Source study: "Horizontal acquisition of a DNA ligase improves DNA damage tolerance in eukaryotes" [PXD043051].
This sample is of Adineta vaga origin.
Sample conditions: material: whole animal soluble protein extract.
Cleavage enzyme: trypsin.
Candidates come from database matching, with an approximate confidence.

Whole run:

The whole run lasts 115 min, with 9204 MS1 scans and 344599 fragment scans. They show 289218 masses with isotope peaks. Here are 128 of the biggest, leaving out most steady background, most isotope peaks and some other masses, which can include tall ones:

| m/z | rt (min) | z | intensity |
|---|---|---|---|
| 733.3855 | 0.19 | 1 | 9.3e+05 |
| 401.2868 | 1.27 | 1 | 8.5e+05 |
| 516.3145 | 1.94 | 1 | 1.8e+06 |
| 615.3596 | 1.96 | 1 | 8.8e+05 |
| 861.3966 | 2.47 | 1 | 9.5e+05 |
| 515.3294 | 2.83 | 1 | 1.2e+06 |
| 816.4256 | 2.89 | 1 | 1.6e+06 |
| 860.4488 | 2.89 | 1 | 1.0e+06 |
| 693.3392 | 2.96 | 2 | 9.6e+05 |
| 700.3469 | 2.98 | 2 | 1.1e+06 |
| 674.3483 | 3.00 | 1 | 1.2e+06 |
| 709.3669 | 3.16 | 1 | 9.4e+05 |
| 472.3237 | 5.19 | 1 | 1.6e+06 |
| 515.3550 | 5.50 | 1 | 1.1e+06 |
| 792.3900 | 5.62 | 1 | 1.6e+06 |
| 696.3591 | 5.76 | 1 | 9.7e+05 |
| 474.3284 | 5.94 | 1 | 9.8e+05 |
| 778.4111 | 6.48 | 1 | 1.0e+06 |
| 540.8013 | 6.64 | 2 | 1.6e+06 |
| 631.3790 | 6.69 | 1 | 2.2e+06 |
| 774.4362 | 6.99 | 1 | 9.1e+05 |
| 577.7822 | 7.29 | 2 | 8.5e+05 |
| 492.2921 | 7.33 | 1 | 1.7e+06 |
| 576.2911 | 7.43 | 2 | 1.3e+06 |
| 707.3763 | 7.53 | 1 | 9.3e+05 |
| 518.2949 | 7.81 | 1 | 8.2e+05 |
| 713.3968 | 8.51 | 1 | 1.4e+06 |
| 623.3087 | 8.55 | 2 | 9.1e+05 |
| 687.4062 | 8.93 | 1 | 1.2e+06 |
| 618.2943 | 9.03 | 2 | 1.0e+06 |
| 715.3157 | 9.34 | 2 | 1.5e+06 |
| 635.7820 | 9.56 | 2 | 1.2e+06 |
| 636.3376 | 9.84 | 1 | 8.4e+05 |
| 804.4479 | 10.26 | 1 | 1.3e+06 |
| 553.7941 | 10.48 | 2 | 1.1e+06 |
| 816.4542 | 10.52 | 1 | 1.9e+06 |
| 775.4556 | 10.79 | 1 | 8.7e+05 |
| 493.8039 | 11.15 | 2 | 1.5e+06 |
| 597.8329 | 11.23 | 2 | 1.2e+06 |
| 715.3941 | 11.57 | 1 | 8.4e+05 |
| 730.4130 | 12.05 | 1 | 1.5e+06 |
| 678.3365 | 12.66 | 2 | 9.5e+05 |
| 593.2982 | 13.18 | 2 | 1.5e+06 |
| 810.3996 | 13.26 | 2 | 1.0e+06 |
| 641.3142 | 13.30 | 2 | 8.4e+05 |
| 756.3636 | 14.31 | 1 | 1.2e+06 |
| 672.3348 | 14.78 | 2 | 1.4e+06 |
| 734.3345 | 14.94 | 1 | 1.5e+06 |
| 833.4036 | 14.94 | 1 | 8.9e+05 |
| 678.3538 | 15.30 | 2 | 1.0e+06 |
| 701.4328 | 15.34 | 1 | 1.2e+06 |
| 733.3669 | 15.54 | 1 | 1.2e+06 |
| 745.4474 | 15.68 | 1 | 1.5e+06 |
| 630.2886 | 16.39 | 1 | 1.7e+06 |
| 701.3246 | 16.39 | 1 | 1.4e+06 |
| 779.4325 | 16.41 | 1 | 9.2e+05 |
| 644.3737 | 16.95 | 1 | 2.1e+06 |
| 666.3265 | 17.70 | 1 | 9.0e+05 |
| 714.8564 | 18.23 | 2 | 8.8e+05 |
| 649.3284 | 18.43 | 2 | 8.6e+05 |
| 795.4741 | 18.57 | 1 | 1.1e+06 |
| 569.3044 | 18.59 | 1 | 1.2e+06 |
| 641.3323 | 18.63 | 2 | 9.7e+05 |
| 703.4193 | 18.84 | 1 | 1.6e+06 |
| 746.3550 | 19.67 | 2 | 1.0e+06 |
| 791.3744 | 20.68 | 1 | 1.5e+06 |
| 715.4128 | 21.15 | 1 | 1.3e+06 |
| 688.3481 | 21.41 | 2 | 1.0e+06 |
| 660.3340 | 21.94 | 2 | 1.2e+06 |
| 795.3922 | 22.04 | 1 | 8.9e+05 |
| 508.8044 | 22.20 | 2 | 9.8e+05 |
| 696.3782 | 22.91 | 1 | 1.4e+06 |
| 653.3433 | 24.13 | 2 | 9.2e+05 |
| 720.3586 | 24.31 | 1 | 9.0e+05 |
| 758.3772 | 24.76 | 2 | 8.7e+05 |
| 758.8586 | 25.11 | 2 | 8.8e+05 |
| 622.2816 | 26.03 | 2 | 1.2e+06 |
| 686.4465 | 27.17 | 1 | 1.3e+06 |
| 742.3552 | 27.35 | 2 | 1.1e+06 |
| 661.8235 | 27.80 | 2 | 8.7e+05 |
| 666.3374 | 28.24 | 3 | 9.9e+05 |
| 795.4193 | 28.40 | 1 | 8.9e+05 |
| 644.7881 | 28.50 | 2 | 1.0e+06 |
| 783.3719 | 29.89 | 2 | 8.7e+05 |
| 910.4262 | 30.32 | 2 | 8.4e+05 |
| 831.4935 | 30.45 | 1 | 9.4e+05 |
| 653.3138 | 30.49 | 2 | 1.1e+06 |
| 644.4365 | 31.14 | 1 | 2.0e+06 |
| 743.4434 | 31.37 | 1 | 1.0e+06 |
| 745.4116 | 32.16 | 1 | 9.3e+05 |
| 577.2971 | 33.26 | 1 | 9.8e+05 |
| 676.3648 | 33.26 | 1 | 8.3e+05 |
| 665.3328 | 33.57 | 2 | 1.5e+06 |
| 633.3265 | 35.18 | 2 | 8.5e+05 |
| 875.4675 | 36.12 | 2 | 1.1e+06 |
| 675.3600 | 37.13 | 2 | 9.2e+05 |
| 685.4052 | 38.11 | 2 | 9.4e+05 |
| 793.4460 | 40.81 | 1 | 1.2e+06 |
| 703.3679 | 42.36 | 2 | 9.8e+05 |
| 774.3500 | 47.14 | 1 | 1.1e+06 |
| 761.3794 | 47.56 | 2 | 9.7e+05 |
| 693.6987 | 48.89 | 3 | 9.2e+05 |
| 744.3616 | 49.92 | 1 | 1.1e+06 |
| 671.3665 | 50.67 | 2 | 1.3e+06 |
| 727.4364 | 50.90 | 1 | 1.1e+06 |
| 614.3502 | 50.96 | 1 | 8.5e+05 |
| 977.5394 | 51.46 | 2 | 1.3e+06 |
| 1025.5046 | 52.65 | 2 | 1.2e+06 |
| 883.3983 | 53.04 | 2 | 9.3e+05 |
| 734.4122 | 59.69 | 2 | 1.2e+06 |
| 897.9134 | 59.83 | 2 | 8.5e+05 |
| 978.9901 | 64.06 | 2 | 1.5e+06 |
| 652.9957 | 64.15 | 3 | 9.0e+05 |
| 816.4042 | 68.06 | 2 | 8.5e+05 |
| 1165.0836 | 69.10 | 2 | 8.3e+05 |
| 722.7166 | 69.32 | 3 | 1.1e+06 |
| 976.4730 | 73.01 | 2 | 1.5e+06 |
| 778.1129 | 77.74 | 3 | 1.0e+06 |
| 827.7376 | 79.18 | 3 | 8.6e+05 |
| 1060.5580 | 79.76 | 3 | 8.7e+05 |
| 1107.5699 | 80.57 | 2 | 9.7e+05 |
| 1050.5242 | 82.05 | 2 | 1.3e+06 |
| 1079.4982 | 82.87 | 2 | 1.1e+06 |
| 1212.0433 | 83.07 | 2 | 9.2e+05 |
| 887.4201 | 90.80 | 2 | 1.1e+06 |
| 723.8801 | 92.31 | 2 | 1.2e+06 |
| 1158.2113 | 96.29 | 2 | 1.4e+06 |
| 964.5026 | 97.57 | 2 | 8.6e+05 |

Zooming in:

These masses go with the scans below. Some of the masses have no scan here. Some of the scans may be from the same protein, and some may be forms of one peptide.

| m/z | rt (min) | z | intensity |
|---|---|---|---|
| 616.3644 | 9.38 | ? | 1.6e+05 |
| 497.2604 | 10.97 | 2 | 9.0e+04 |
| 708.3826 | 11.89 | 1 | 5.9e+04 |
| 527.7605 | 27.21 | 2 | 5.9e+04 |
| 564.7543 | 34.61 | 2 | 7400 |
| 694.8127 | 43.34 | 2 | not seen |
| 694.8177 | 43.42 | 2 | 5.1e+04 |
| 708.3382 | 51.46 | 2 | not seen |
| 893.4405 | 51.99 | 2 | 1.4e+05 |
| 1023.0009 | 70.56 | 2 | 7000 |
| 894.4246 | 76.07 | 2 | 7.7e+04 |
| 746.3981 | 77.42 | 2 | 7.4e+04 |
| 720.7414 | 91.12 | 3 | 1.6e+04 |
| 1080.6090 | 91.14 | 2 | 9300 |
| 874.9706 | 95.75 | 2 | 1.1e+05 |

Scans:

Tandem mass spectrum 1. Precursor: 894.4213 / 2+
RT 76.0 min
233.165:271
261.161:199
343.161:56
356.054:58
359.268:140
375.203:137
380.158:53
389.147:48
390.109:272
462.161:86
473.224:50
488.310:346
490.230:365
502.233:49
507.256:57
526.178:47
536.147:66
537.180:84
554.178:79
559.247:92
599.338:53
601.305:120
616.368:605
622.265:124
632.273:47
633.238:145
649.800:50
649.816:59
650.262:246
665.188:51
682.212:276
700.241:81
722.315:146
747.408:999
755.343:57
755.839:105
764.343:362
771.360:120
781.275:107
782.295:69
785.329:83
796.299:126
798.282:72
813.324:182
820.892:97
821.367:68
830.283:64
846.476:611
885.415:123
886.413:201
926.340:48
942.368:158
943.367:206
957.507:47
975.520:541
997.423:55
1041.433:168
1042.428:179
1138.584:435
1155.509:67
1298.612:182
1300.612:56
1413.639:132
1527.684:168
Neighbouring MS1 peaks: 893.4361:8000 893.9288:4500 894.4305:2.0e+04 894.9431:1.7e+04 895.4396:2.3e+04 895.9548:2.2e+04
First choice: FINDC[Carbamidomethyl]YEVMQELVK
Posterior probability: 0.99
Other candidates: none close
Protein: IPO4/5-like TPR repeats domain-containing protein (BJG266_LOCUS26840, A0A815R0P1, Adineta steineri)
Interpreted peaks:
- 233.17: a2+
- 261.16: b2+
- 343.16: int. IND
- 359.27: y3+
- 375.20: b3+
- 389.15: int. MQE
- 390.11: int. NDC[Carbamidomethyl]
- 488.31: y4+
- 490.23: b4+
- 502.23: int. MQEL
- 599.34: y5-NH3+
- 616.37: y5+
- 622.27: a5+
- 633.24: b5-NH3+
- 649.82: y10++
- 650.26: b5+
- 747.41: y6+
- 755.34: y12-H2O++
- 755.84: y12-NH3++
- 764.34: y12++
- 785.33: a6+
- 796.30: b6-NH3+
- 813.32: b6+
- 820.89: y13++
- 846.48: y7+
- 885.42: precursor-H2O++
- 942.37: b7+
- 957.51: y8-H2O+
- 975.52: y8+
- 1041.43: b8+
- 1042.43: b8+ iso1
- 1138.58: y9+
- 1298.61: y10+
- 1413.64: y11+
- 1527.68: y12+

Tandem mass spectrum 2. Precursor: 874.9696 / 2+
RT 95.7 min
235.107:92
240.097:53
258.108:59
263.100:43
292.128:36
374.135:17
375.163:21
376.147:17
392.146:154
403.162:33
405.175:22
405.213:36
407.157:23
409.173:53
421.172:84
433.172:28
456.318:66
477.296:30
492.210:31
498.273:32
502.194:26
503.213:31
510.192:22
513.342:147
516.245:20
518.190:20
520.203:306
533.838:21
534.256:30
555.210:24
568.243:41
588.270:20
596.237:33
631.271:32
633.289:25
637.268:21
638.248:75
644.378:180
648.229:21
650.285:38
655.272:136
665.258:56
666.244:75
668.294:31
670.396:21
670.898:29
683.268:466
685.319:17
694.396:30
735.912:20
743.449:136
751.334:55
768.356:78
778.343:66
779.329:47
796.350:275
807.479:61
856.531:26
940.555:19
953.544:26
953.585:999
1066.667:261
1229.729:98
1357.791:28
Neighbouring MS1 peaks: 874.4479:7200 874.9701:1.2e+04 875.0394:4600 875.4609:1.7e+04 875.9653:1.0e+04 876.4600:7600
First choice: DFEQYLPIVMGPVLK
Posterior probability: 0.99
Other candidates: none close
Protein: IPO4/5-like TPR repeats domain-containing protein (BJG266_LOCUS26840, A0A815R0P1, Adineta steineri)
Interpreted peaks:
- 235.11: a2+
- 240.10: int. EQ-H2O
- 258.11: int. EQ
- 263.10: b2+
- 292.13: int. QY
- 374.14: b3-H2O+
- 392.15: b3+
- 403.16: int. EQY-H2O
- 405.18: int. FEQ
- 405.21: int. QYL
- 421.17: int. EQY
- 456.32: y4+
- 477.30: y9++
- 492.21: a4+
- 498.27: int. PIVMG
- 502.19: b4-H2O+
- 513.34: y5+
- 520.20: b4+
- 533.84: y10++
- 534.26: int. EQYL
- 568.24: int. FEQY
- 644.38: y6+
- 655.27: a5+
- 665.26: b5-H2O+
- 666.24: b5-NH3+
- 683.27: b5+
- 743.45: y7+
- 768.36: a6+
- 778.34: b6-H2O+
- 779.33: b6-NH3+
- 796.35: b6+
- 856.53: y8+
- 953.59: y9+
- 1066.67: y10+
- 1229.73: y11+
- 1357.79: y12+

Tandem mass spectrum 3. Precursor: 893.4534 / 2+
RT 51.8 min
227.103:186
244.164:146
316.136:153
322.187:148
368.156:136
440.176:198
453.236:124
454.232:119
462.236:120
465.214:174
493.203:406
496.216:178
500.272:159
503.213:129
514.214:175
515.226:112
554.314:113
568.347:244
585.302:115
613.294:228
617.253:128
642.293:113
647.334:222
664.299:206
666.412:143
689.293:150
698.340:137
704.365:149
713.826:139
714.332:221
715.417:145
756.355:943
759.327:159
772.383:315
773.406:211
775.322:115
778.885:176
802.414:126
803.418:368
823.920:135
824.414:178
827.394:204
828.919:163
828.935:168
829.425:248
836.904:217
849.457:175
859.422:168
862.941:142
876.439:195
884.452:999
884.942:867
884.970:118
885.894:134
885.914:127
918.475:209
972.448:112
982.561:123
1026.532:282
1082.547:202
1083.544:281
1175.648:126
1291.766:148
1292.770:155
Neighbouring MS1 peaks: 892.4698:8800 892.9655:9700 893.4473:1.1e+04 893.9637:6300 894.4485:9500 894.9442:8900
First choice: ELKEGFVNYVEETTK
Posterior probability: 0.90
Other candidates: none close
Protein: IPO4/5-like TPR repeats domain-containing protein (BJG266_LOCUS26840, A0A815R0P1, Adineta steineri)
Interpreted peaks:
- 462.24: int. KEGF
- 500.27: b4+
- 704.37: b6+
- 772.38: y13++
- 803.42: b7+
- 828.94: y14++
- 884.45: precursor-H2O++
- 884.94: precursor-NH3++
- 1082.55: y9+
Probably mixed in: ADGSTANAAGLVPYYDAK [z=2] - b6+ 503.21, b7+ 617.25, y6+ 756.36, b9+ 759.33

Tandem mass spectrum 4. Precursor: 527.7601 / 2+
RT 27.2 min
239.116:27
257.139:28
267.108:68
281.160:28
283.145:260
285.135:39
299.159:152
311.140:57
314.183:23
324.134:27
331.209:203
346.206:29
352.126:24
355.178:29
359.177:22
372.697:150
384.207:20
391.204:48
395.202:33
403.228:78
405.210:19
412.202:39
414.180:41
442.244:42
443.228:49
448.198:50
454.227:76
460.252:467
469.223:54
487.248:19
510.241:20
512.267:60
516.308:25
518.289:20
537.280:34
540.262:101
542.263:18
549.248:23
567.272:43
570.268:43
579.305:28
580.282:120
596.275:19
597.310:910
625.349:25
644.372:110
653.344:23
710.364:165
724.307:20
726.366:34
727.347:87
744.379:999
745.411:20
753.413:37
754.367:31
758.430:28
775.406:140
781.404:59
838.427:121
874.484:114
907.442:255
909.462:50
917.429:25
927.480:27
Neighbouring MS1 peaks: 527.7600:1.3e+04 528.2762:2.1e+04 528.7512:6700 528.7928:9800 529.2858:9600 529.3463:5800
First choice: FYFHEGVR
Posterior probability: 0.99
Other candidates: none close
Protein: IPO4/5-like TPR repeats domain-containing protein (BJG266_LOCUS26840, A0A815R0P1, Adineta steineri)
Interpreted peaks:
- 239.12: int. HE-CO
- 257.14: int. FH-CO
- 267.11: int. HE
- 283.15: a2+
- 285.14: int. FH
- 299.16: y5++
- 311.14: b2+
- 314.18: y3-NH3+
- 331.21: y3+
- 372.70: y6++
- 414.18: int. FHE
- 442.24: y4-H2O+
- 443.23: y4-NH3+
- 448.20: int. YFH
- 454.23: y7++
- 460.25: y4+
- 579.31: y5-H2O+
- 580.28: y5-NH3+
- 597.31: y5+
- 724.31: b5+
- 726.37: y6-H2O+
- 727.35: y6-NH3+
- 744.38: y6+
- 907.44: y7+

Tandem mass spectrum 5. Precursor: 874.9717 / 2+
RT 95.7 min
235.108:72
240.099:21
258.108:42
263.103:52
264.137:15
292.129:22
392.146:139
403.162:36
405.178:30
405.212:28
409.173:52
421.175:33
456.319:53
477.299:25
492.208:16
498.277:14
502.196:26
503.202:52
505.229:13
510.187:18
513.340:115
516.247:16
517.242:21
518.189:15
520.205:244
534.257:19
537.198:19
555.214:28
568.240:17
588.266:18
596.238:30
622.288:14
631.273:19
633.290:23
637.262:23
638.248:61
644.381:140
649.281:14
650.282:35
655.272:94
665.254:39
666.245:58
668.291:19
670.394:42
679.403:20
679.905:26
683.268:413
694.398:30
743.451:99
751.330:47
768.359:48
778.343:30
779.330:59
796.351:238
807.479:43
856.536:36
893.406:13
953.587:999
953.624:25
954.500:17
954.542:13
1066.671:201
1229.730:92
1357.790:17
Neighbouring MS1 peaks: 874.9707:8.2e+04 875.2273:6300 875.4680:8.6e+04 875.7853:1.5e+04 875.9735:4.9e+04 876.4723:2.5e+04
Same precursor as scan 2 and at about the same time. The peaks in common include scan 2's y6+, y7+, y8+, y9+, y9++, y10+, y11+ and y12+.
First choice: DFEQYLPIVMGPVLK
Posterior probability: 0.99
Other candidates: none close
Protein: IPO4/5-like TPR repeats domain-containing protein (BJG266_LOCUS26840, A0A815R0P1, Adineta steineri)
Interpreted peaks:
- 235.11: a2+
- 240.10: int. EQ-H2O
- 258.11: int. EQ
- 263.10: b2+
- 264.14: int. QY-CO
- 292.13: int. QY
- 392.15: b3+
- 403.16: int. EQY-H2O
- 405.18: int. FEQ
- 405.21: int. QYL
- 421.18: int. EQY
- 456.32: y4+
- 477.30: y9++
- 492.21: a4+
- 498.28: int. PIVMG
- 502.20: b4-H2O+
- 513.34: y5+
- 520.21: b4+
- 534.26: int. EQYL
- 568.24: int. FEQY
- 644.38: y6+
- 655.27: a5+
- 665.25: b5-H2O+
- 666.25: b5-NH3+
- 679.40: y12++
- 679.91: y12++ iso1
- 683.27: b5+
- 743.45: y7+
- 768.36: a6+
- 778.34: b6-H2O+
- 779.33: b6-NH3+
- 796.35: b6+
- 856.54: y8+
- 893.41: b7+
- 953.59: y9+
- 1066.67: y10+
- 1229.73: y11+
- 1357.79: y12+

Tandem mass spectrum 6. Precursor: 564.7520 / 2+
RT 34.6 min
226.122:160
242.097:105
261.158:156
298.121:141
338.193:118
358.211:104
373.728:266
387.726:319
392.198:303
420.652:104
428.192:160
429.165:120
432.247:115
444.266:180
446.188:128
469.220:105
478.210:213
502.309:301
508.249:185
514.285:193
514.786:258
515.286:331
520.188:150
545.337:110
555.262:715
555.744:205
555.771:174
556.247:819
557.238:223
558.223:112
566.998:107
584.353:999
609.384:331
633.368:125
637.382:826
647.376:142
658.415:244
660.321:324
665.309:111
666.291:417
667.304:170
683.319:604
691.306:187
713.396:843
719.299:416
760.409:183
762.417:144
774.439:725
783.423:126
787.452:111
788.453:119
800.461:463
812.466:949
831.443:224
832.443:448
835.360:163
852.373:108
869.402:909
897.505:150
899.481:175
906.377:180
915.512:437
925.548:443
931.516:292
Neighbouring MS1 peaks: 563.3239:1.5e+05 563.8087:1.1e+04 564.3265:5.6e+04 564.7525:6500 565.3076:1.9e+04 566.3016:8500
First choice: QMWQYMNK
Posterior probability: 0.99
Other candidates: none close
Protein: IPO4/5-like TPR repeats domain-containing protein (BJG266_LOCUS26840, A0A815R0P1, Adineta steineri)
Interpreted peaks:
- 242.10: b2-H2O+
- 261.16: y2+
- 392.20: y3+
- 429.17: b3-NH3+
- 446.19: b3+
- 478.21: int. WQY
- 555.26: y4+
- 555.74: precursor-H2O++
- 556.25: precursor-NH3++
- 666.29: y5-NH3+
- 683.32: y5+
- 719.30: b5-H2O+
- 852.37: y6-NH3+
- 869.40: y6+

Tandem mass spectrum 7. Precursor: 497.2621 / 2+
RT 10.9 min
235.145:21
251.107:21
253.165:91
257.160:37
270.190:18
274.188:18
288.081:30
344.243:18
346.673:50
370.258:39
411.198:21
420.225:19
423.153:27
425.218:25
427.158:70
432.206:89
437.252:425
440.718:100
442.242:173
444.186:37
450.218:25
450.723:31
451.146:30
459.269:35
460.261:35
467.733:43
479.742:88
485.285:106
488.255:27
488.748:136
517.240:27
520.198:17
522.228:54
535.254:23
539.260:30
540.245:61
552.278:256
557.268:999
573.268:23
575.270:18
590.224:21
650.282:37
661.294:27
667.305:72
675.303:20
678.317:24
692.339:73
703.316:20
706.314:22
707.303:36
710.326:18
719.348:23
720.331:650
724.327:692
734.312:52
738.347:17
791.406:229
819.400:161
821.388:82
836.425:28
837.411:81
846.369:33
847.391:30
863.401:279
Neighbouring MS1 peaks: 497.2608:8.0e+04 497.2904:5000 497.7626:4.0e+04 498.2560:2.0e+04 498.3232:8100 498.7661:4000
First choice: LRGDDYVR
Posterior probability: 0.99
Other candidates: none close
Protein: IPO4/5-like TPR repeats domain-containing protein (BJG266_LOCUS26840, A0A815R0P1, Adineta steineri)
Interpreted peaks:
- 253.17: b2-NH3+
- 257.16: y2-NH3+
- 270.19: b2+
- 274.19: y2+
- 288.08: int. GDD
- 420.23: y3-NH3+
- 425.22: b4-NH3+
- 432.21: y7-NH3++
- 437.25: y3+
- 440.72: y7++
- 442.24: b4+
- 444.19: int. RGDD
- 451.15: int. GDDY
- 488.26: precursor-H2O++
- 488.75: precursor-NH3++
- 535.25: y4-NH3+
- 539.26: b5-H2O+
- 540.25: b5-NH3+
- 552.28: y4+
- 557.27: b5+
- 650.28: y5-NH3+
- 667.31: y5+
- 692.34: a6+
- 706.31: y6-H2O+
- 707.30: y6-NH3+
- 720.33: b6+
- 724.33: y6+
- 791.41: a7+
- 819.40: b7+
- 863.40: y7-NH3+

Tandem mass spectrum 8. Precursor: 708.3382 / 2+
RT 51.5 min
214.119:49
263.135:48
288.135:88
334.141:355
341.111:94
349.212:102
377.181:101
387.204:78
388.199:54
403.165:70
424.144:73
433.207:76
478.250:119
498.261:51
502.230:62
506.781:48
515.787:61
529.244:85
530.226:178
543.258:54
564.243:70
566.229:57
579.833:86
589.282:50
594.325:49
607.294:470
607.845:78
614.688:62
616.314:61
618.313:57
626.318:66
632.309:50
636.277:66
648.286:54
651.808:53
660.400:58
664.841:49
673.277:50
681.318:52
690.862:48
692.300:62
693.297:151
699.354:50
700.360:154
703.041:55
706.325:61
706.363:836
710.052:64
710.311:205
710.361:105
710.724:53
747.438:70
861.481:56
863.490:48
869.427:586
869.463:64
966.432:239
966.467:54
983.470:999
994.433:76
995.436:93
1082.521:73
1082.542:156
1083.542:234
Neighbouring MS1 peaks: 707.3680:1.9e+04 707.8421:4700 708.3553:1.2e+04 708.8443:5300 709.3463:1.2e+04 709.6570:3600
First choice: EGFVNYVEETTK
Posterior probability: 0.99
Other candidates: none close
Protein: IPO4/5-like TPR repeats domain-containing protein (BJG266_LOCUS26840, A0A815R0P1, Adineta steineri)
Interpreted peaks:
- 214.12: int. VN
- 334.14: b3+
- 349.21: y3+
- 377.18: int. VNY
- 433.21: b4+
- 478.25: y4+
- 529.24: b5-H2O+
- 530.23: b5-NH3+
- 589.28: y5-H2O+
- 607.29: y5+
- 692.30: b6-H2O+
- 693.30: b6-NH3+
- 706.36: y6+
- 710.31: b6+
- 869.43: y7+
- 966.43: y8-NH3+
- 983.47: y8+
- 1082.54: y9+

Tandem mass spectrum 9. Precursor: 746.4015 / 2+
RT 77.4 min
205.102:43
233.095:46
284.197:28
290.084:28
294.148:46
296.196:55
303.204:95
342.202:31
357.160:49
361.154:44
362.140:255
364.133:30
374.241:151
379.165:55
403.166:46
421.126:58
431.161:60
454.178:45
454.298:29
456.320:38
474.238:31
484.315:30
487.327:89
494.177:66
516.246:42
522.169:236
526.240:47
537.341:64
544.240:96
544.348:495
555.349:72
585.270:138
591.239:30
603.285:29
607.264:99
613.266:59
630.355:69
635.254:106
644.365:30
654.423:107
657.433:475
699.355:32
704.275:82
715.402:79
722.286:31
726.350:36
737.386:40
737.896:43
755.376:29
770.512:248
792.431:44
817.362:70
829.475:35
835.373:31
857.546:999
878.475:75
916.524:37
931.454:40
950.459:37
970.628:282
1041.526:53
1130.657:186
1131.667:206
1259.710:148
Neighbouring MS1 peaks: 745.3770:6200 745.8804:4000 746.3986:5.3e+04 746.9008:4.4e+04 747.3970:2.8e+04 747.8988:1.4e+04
First choice: TMEC[Carbamidomethyl]ISLIGLAVGK
Posterior probability: 0.99
Other candidates: none close
Protein: IPO4/5-like TPR repeats domain-containing protein (BJG266_LOCUS26840, A0A815R0P1, Adineta steineri)
Interpreted peaks:
- 205.10: a2+
- 233.10: b2+
- 284.20: int. LIG
- 290.08: int. EC[Carbamidomethyl]
- 303.20: y3+
- 361.15: int. C[Carbamidomethyl]IS
- 362.14: b3+
- 374.24: y4+
- 403.17: int. EC[Carbamidomethyl]I
- 474.24: int. C[Carbamidomethyl]ISL
- 487.33: y5+
- 494.18: a4+
- 522.17: b4+
- 544.35: y6+
- 607.26: a5+
- 630.36: y12++
- 635.25: b5+
- 657.43: y7+
- 704.28: b6-H2O+
- 722.29: b6+
- 737.39: precursor-H2O++
- 737.90: precursor-NH3++
- 770.51: y8+
- 817.36: b7-H2O+
- 835.37: b7+
- 857.55: y9+
- 970.63: y10+
- 1130.66: y11+
- 1131.67: y11+ iso1
- 1259.71: y12+

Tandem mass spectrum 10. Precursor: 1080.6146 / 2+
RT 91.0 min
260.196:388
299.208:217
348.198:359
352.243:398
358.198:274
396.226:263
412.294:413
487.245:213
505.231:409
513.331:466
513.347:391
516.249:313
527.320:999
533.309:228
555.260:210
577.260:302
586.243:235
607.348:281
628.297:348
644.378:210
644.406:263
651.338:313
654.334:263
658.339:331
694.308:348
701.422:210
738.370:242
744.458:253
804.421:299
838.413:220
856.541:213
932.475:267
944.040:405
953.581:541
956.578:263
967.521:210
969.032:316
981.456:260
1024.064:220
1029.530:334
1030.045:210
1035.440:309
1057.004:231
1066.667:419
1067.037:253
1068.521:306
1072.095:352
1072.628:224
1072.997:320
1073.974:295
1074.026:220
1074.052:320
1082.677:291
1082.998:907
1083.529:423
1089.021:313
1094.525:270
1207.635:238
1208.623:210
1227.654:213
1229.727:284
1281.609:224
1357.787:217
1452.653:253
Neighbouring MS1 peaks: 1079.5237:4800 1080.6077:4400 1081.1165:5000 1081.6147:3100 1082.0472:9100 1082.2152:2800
Compared with scan 5, the neutral mass is about 411.29 Da heavier. The peaks in common include scan 5's y6+, y9+, y10+, y11+ and y12+. Shifted by that mass: that scan's b6+ to 1207.64 (b10+ here).
First choice: ILGKDFEQYLPIVMGPVLK
Posterior probability: 0.99
Other candidates: none close
Protein: IPO4/5-like TPR repeats domain-containing protein (BJG266_LOCUS26840, A0A815R0P1, Adineta steineri)
Interpreted peaks:
- 260.20: y2+
- 299.21: int. LGK
- 412.29: b4+
- 527.32: b5+
- 644.38: y6+
- 953.58: y9+
- 967.52: y17++
- 1024.06: y18++
- 1066.67: y10+
- 1072.10: precursor-NH3++
- 1207.64: b10+
- 1229.73: y11+
- 1357.79: y12+

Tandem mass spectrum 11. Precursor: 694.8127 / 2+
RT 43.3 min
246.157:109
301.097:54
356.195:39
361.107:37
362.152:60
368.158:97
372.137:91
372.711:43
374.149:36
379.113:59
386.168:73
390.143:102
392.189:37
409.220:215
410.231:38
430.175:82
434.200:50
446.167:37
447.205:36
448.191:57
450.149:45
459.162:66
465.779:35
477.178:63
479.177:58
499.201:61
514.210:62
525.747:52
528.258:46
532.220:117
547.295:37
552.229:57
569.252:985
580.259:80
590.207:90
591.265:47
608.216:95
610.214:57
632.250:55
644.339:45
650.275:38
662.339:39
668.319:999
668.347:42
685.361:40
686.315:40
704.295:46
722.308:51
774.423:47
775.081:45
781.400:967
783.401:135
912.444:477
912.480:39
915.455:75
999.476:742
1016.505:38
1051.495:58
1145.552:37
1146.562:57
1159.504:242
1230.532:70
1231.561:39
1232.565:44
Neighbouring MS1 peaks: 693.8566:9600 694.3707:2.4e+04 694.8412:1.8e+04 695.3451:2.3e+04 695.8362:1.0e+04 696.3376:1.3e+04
First choice: ASAC[Carbamidomethyl]SMLVC[Carbamidomethyl]YAR
Posterior probability: 0.99
Other candidates: none close
Protein: IPO4/5-like TPR repeats domain-containing protein (BJG266_LOCUS26840, A0A815R0P1, Adineta steineri)
Interpreted peaks:
- 246.16: y2+
- 362.15: a4+
- 372.14: b4-H2O+
- 379.11: int. C[Carbamidomethyl]SM
- 390.14: b4+
- 392.19: y3-NH3+
- 409.22: y3+
- 450.15: int. AC[Carbamidomethyl]SM
- 459.16: b5-H2O+
- 477.18: b5+
- 552.23: y4-NH3+
- 569.25: y4+
- 580.26: y9++
- 590.21: b6-H2O+
- 608.22: b6+
- 650.28: y11-H2O++
- 668.32: y5+
- 781.40: y6+
- 912.44: y7+
- 999.48: y8+
- 1159.50: y9+
- 1230.53: y10+

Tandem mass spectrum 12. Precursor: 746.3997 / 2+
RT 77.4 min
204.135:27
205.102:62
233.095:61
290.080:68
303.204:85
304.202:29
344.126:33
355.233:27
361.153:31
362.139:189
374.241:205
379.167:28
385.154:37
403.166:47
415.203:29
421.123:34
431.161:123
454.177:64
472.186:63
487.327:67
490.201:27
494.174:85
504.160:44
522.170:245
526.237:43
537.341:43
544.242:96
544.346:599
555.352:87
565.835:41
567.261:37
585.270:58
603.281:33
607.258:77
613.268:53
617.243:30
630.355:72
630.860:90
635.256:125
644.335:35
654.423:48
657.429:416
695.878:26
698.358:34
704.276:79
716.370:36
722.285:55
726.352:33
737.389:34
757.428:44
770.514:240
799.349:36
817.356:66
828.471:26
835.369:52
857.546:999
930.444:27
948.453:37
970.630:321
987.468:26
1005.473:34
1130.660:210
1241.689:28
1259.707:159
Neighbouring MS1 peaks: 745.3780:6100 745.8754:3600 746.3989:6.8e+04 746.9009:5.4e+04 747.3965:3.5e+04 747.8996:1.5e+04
The same precursor as scan 9 and at about the same time. Recurring here: that scan's y6+, y7+, y8+, y9+, y10+, y11+, y12+ and y12++.
First choice: TMEC[Carbamidomethyl]ISLIGLAVGK
Posterior probability: 0.99
Other candidates: none close
Protein: IPO4/5-like TPR repeats domain-containing protein (BJG266_LOCUS26840, A0A815R0P1, Adineta steineri)
Interpreted peaks:
- 204.14: y2+
- 205.10: a2+
- 233.10: b2+
- 290.08: int. EC[Carbamidomethyl]
- 303.20: y3+
- 344.13: b3-H2O+
- 355.23: int. IGLA
- 361.15: int. C[Carbamidomethyl]IS
- 362.14: b3+
- 374.24: y4+
- 385.15: int. EC[Carbamidomethyl]I-H2O
- 403.17: int. EC[Carbamidomethyl]I
- 421.12: int. MEC[Carbamidomethyl]
- 487.33: y5+
- 490.20: int. EC[Carbamidomethyl]IS
- 494.17: a4+
- 504.16: b4-H2O+
- 522.17: b4+
- 544.35: y6+
- 565.84: y11++
- 607.26: a5+
- 617.24: b5-H2O+
- 630.36: y12++
- 630.86: y12++ iso1
- 635.26: b5+
- 657.43: y7+
- 695.88: y13++
- 704.28: b6-H2O+
- 722.29: b6+
- 737.39: precursor-H2O++
- 770.51: y8+
- 817.36: b7-H2O+
- 835.37: b7+
- 857.55: y9+
- 930.44: b8-H2O+
- 948.45: b8+
- 970.63: y10+
- 987.47: b9-H2O+
- 1005.47: b9+
- 1130.66: y11+
- 1241.69: y12-H2O+
- 1259.71: y12+

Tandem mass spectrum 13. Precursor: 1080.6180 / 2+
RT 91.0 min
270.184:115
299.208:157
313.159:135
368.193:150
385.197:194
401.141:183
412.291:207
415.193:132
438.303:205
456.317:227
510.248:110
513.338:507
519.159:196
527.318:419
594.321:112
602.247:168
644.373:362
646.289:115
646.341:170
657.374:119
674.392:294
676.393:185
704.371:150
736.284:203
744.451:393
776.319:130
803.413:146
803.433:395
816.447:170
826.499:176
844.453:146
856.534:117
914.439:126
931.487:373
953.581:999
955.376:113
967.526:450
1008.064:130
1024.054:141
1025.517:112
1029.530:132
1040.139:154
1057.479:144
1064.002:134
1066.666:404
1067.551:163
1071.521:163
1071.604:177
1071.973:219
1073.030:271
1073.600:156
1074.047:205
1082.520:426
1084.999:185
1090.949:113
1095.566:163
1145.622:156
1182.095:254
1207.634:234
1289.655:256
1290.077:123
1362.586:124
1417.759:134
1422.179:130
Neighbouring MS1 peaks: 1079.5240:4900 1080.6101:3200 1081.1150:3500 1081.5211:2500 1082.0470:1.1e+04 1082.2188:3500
Same precursor as scan 10 and at about the same time. Shared peaks include scan 10's b4+, b5+, b10+, y6+, y9+, y10+ and y17++.
First choice: ILGKDFEQYLPIVMGPVLK
Posterior probability: 0.99
Other candidates: none close
Protein: IPO4/5-like TPR repeats domain-containing protein (BJG266_LOCUS26840, A0A815R0P1, Adineta steineri)
Interpreted peaks:
- 299.21: int. LGK
- 412.29: b4+
- 456.32: y4+
- 513.34: y5+
- 527.32: b5+
- 644.37: y6+
- 674.39: b6+
- 803.43: b7+
- 856.53: y8+
- 931.49: b8+
- 953.58: y9+
- 967.53: y17++
- 1066.67: y10+
- 1071.60: precursor-H2O++
- 1207.63: b10+
- 1417.76: b12+

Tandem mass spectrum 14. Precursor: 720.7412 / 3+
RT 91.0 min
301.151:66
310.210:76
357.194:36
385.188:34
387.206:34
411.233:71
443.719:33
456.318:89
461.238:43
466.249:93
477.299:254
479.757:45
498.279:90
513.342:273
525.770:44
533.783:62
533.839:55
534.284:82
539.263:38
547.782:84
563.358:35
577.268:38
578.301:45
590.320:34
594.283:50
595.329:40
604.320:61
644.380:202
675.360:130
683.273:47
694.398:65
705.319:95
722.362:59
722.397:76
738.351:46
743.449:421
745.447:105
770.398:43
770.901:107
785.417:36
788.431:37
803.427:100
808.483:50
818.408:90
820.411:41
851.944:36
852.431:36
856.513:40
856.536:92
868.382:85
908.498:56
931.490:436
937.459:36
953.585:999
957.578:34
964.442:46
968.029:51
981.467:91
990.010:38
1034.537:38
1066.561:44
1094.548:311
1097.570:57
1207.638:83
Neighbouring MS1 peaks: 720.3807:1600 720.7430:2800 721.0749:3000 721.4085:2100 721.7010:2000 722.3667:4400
The same neutral mass as scan 10, at another charge and at about the same time. Recurring here: that scan's b10+, y6+ and y9+.
First choice: ILGKDFEQYLPIVMGPVLK
Posterior probability: 0.99
Other candidates: none close
Protein: IPO4/5-like TPR repeats domain-containing protein (BJG266_LOCUS26840, A0A815R0P1, Adineta steineri)
Interpreted peaks:
- 301.15: int. GKD
- 385.19: int. VMGP
- 456.32: y4+
- 466.25: b8++
- 477.30: y9++
- 513.34: y5+
- 533.84: y10++
- 539.26: b9-NH3++
- 547.78: b9++
- 595.33: int. PIVMGP
- 604.32: b10++
- 644.38: y6+
- 743.45: y7+
- 785.42: b7-H2O+
- 803.43: b7+
- 856.54: y8+
- 931.49: b8+
- 953.59: y9+
- 1066.56: a9+
- 1094.55: b9+
- 1207.64: b10+

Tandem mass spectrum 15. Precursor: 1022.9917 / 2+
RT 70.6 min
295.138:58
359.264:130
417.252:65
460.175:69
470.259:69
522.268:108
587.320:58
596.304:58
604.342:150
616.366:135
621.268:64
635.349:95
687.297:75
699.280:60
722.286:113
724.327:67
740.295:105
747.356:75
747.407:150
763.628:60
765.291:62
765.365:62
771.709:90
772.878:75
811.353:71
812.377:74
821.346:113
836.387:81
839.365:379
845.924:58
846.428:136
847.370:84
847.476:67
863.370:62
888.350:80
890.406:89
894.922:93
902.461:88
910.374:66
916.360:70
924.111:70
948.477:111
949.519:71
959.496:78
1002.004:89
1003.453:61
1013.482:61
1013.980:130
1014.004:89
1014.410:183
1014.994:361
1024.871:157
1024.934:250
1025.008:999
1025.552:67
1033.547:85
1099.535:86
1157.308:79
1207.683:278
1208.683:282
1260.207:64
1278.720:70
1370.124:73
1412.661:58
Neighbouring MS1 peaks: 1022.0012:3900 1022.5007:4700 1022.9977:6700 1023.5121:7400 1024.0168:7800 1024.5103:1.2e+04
Compared with scan 1, the neutral mass is about 257.14 Da heavier. Shared peaks include scan 1's y3+, y5+ and y6+. Shifted by that mass: scan 1's b4+ to 747.36 (b6+ here).
First choice: EKFINDC[Carbamidomethyl]YEVMQELVK
Posterior probability: 0.65
Other candidates: none close
Protein: IPO4/5-like TPR repeats domain-containing protein (BJG266_LOCUS26840, A0A815R0P1, Adineta steineri), if the peptide is right
Interpreted peaks:
- 359.26: y3+
- 616.37: y5+
- 747.36: b6+
- 747.41: y6+
- 812.38: y13-NH3++
- 1013.98: precursor-H2O++

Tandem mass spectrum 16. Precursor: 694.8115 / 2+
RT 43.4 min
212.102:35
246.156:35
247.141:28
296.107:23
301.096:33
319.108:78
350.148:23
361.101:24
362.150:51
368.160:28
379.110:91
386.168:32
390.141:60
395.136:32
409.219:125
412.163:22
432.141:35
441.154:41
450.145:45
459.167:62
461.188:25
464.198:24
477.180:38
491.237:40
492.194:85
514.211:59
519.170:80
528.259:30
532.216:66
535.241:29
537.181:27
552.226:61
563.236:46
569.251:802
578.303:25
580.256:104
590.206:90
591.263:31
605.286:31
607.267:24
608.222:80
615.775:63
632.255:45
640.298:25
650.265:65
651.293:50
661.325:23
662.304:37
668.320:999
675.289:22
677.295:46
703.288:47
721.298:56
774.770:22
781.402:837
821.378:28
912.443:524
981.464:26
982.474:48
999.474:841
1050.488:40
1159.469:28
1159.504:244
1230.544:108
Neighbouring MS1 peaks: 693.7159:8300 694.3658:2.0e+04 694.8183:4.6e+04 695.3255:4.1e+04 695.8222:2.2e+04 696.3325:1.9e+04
Same precursor as scan 11 and at about the same time. The peaks in common include that scan's y4+, y5+, y6+, y7+, y8+, y9+, y9++ and y10+.
First choice: ASAC[Carbamidomethyl]SMLVC[Carbamidomethyl]YAR
Posterior probability: 0.99
Other candidates: none close
Protein: IPO4/5-like TPR repeats domain-containing protein (BJG266_LOCUS26840, A0A815R0P1, Adineta steineri)
Interpreted peaks:
- 212.10: b3-H2O+
- 246.16: y2+
- 301.10: int. SAC[Carbamidomethyl]-H2O
- 319.11: int. SAC[Carbamidomethyl]
- 361.10: int. C[Carbamidomethyl]SM-H2O
- 362.15: a4+
- 379.11: int. C[Carbamidomethyl]SM
- 390.14: b4+
- 395.14: int. C[Carbamidomethyl]YA
- 409.22: y3+
- 450.15: int. AC[Carbamidomethyl]SM
- 459.17: b5-H2O+
- 477.18: b5+
- 491.24: y8-H2O++
- 492.19: int. C[Carbamidomethyl]SML
- 552.23: y4-NH3+
- 569.25: y4+
- 580.26: y9++
- 590.21: b6-H2O+
- 607.27: y10-NH3++
- 608.22: b6+
- 615.78: y10++
- 651.29: y5-NH3+
- 668.32: y5+
- 703.29: b7-H2O+
- 721.30: b7+
- 781.40: y6+
- 912.44: y7+
- 981.46: y8-H2O+
- 999.47: y8+
- 1159.50: y9+
- 1230.54: y10+

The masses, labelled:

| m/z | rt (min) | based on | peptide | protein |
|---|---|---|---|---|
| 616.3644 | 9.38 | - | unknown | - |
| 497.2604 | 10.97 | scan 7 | LRGDDYVR | IPO4/5-like TPR repeats domain-containing protein (A0A815R0P1) |
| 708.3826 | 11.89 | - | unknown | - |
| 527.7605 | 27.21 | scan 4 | FYFHEGVR | IPO4/5-like TPR repeats domain-containing protein (A0A815R0P1) |
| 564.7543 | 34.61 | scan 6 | QMWQYMNK | IPO4/5-like TPR repeats domain-containing protein (A0A815R0P1) |
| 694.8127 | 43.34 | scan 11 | ASAC[Carbamidomethyl]SMLVC[Carbamidomethyl]YAR | IPO4/5-like TPR repeats domain-containing protein (A0A815R0P1) |
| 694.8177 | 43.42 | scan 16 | ASAC[Carbamidomethyl]SMLVC[Carbamidomethyl]YAR | IPO4/5-like TPR repeats domain-containing protein (A0A815R0P1) |
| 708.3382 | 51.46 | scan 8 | EGFVNYVEETTK | IPO4/5-like TPR repeats domain-containing protein (A0A815R0P1) |
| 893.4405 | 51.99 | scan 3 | ELKEGFVNYVEETTK | IPO4/5-like TPR repeats domain-containing protein (A0A815R0P1) |
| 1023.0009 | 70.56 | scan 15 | EKFINDC[Carbamidomethyl]YEVMQELVK (uncertain) | IPO4/5-like TPR repeats domain-containing protein (A0A815R0P1), if the peptide is right |
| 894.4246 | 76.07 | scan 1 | FINDC[Carbamidomethyl]YEVMQELVK | IPO4/5-like TPR repeats domain-containing protein (A0A815R0P1) |
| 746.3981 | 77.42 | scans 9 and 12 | TMEC[Carbamidomethyl]ISLIGLAVGK | IPO4/5-like TPR repeats domain-containing protein (A0A815R0P1) |
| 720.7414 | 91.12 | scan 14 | ILGKDFEQYLPIVMGPVLK | IPO4/5-like TPR repeats domain-containing protein (A0A815R0P1) |
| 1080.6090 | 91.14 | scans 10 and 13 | ILGKDFEQYLPIVMGPVLK | IPO4/5-like TPR repeats domain-containing protein (A0A815R0P1) |
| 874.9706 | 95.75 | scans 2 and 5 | DFEQYLPIVMGPVLK | IPO4/5-like TPR repeats domain-containing protein (A0A815R0P1) |

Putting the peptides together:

- Scans 1, 2, 3, 4, 5, 6, 7, 8, 9, 10, 11, 12, 13, 14 and 16: 10 peptides of IPO4/5-like TPR repeats domain-containing protein (BJG266_LOCUS26840, A0A815R0P1, Adineta steineri). These scans cover residues 561-574, 577-590, 618-636, 681-707, 715-722 and 738-753 of its 1122 residues. Scan 15 may belong here too.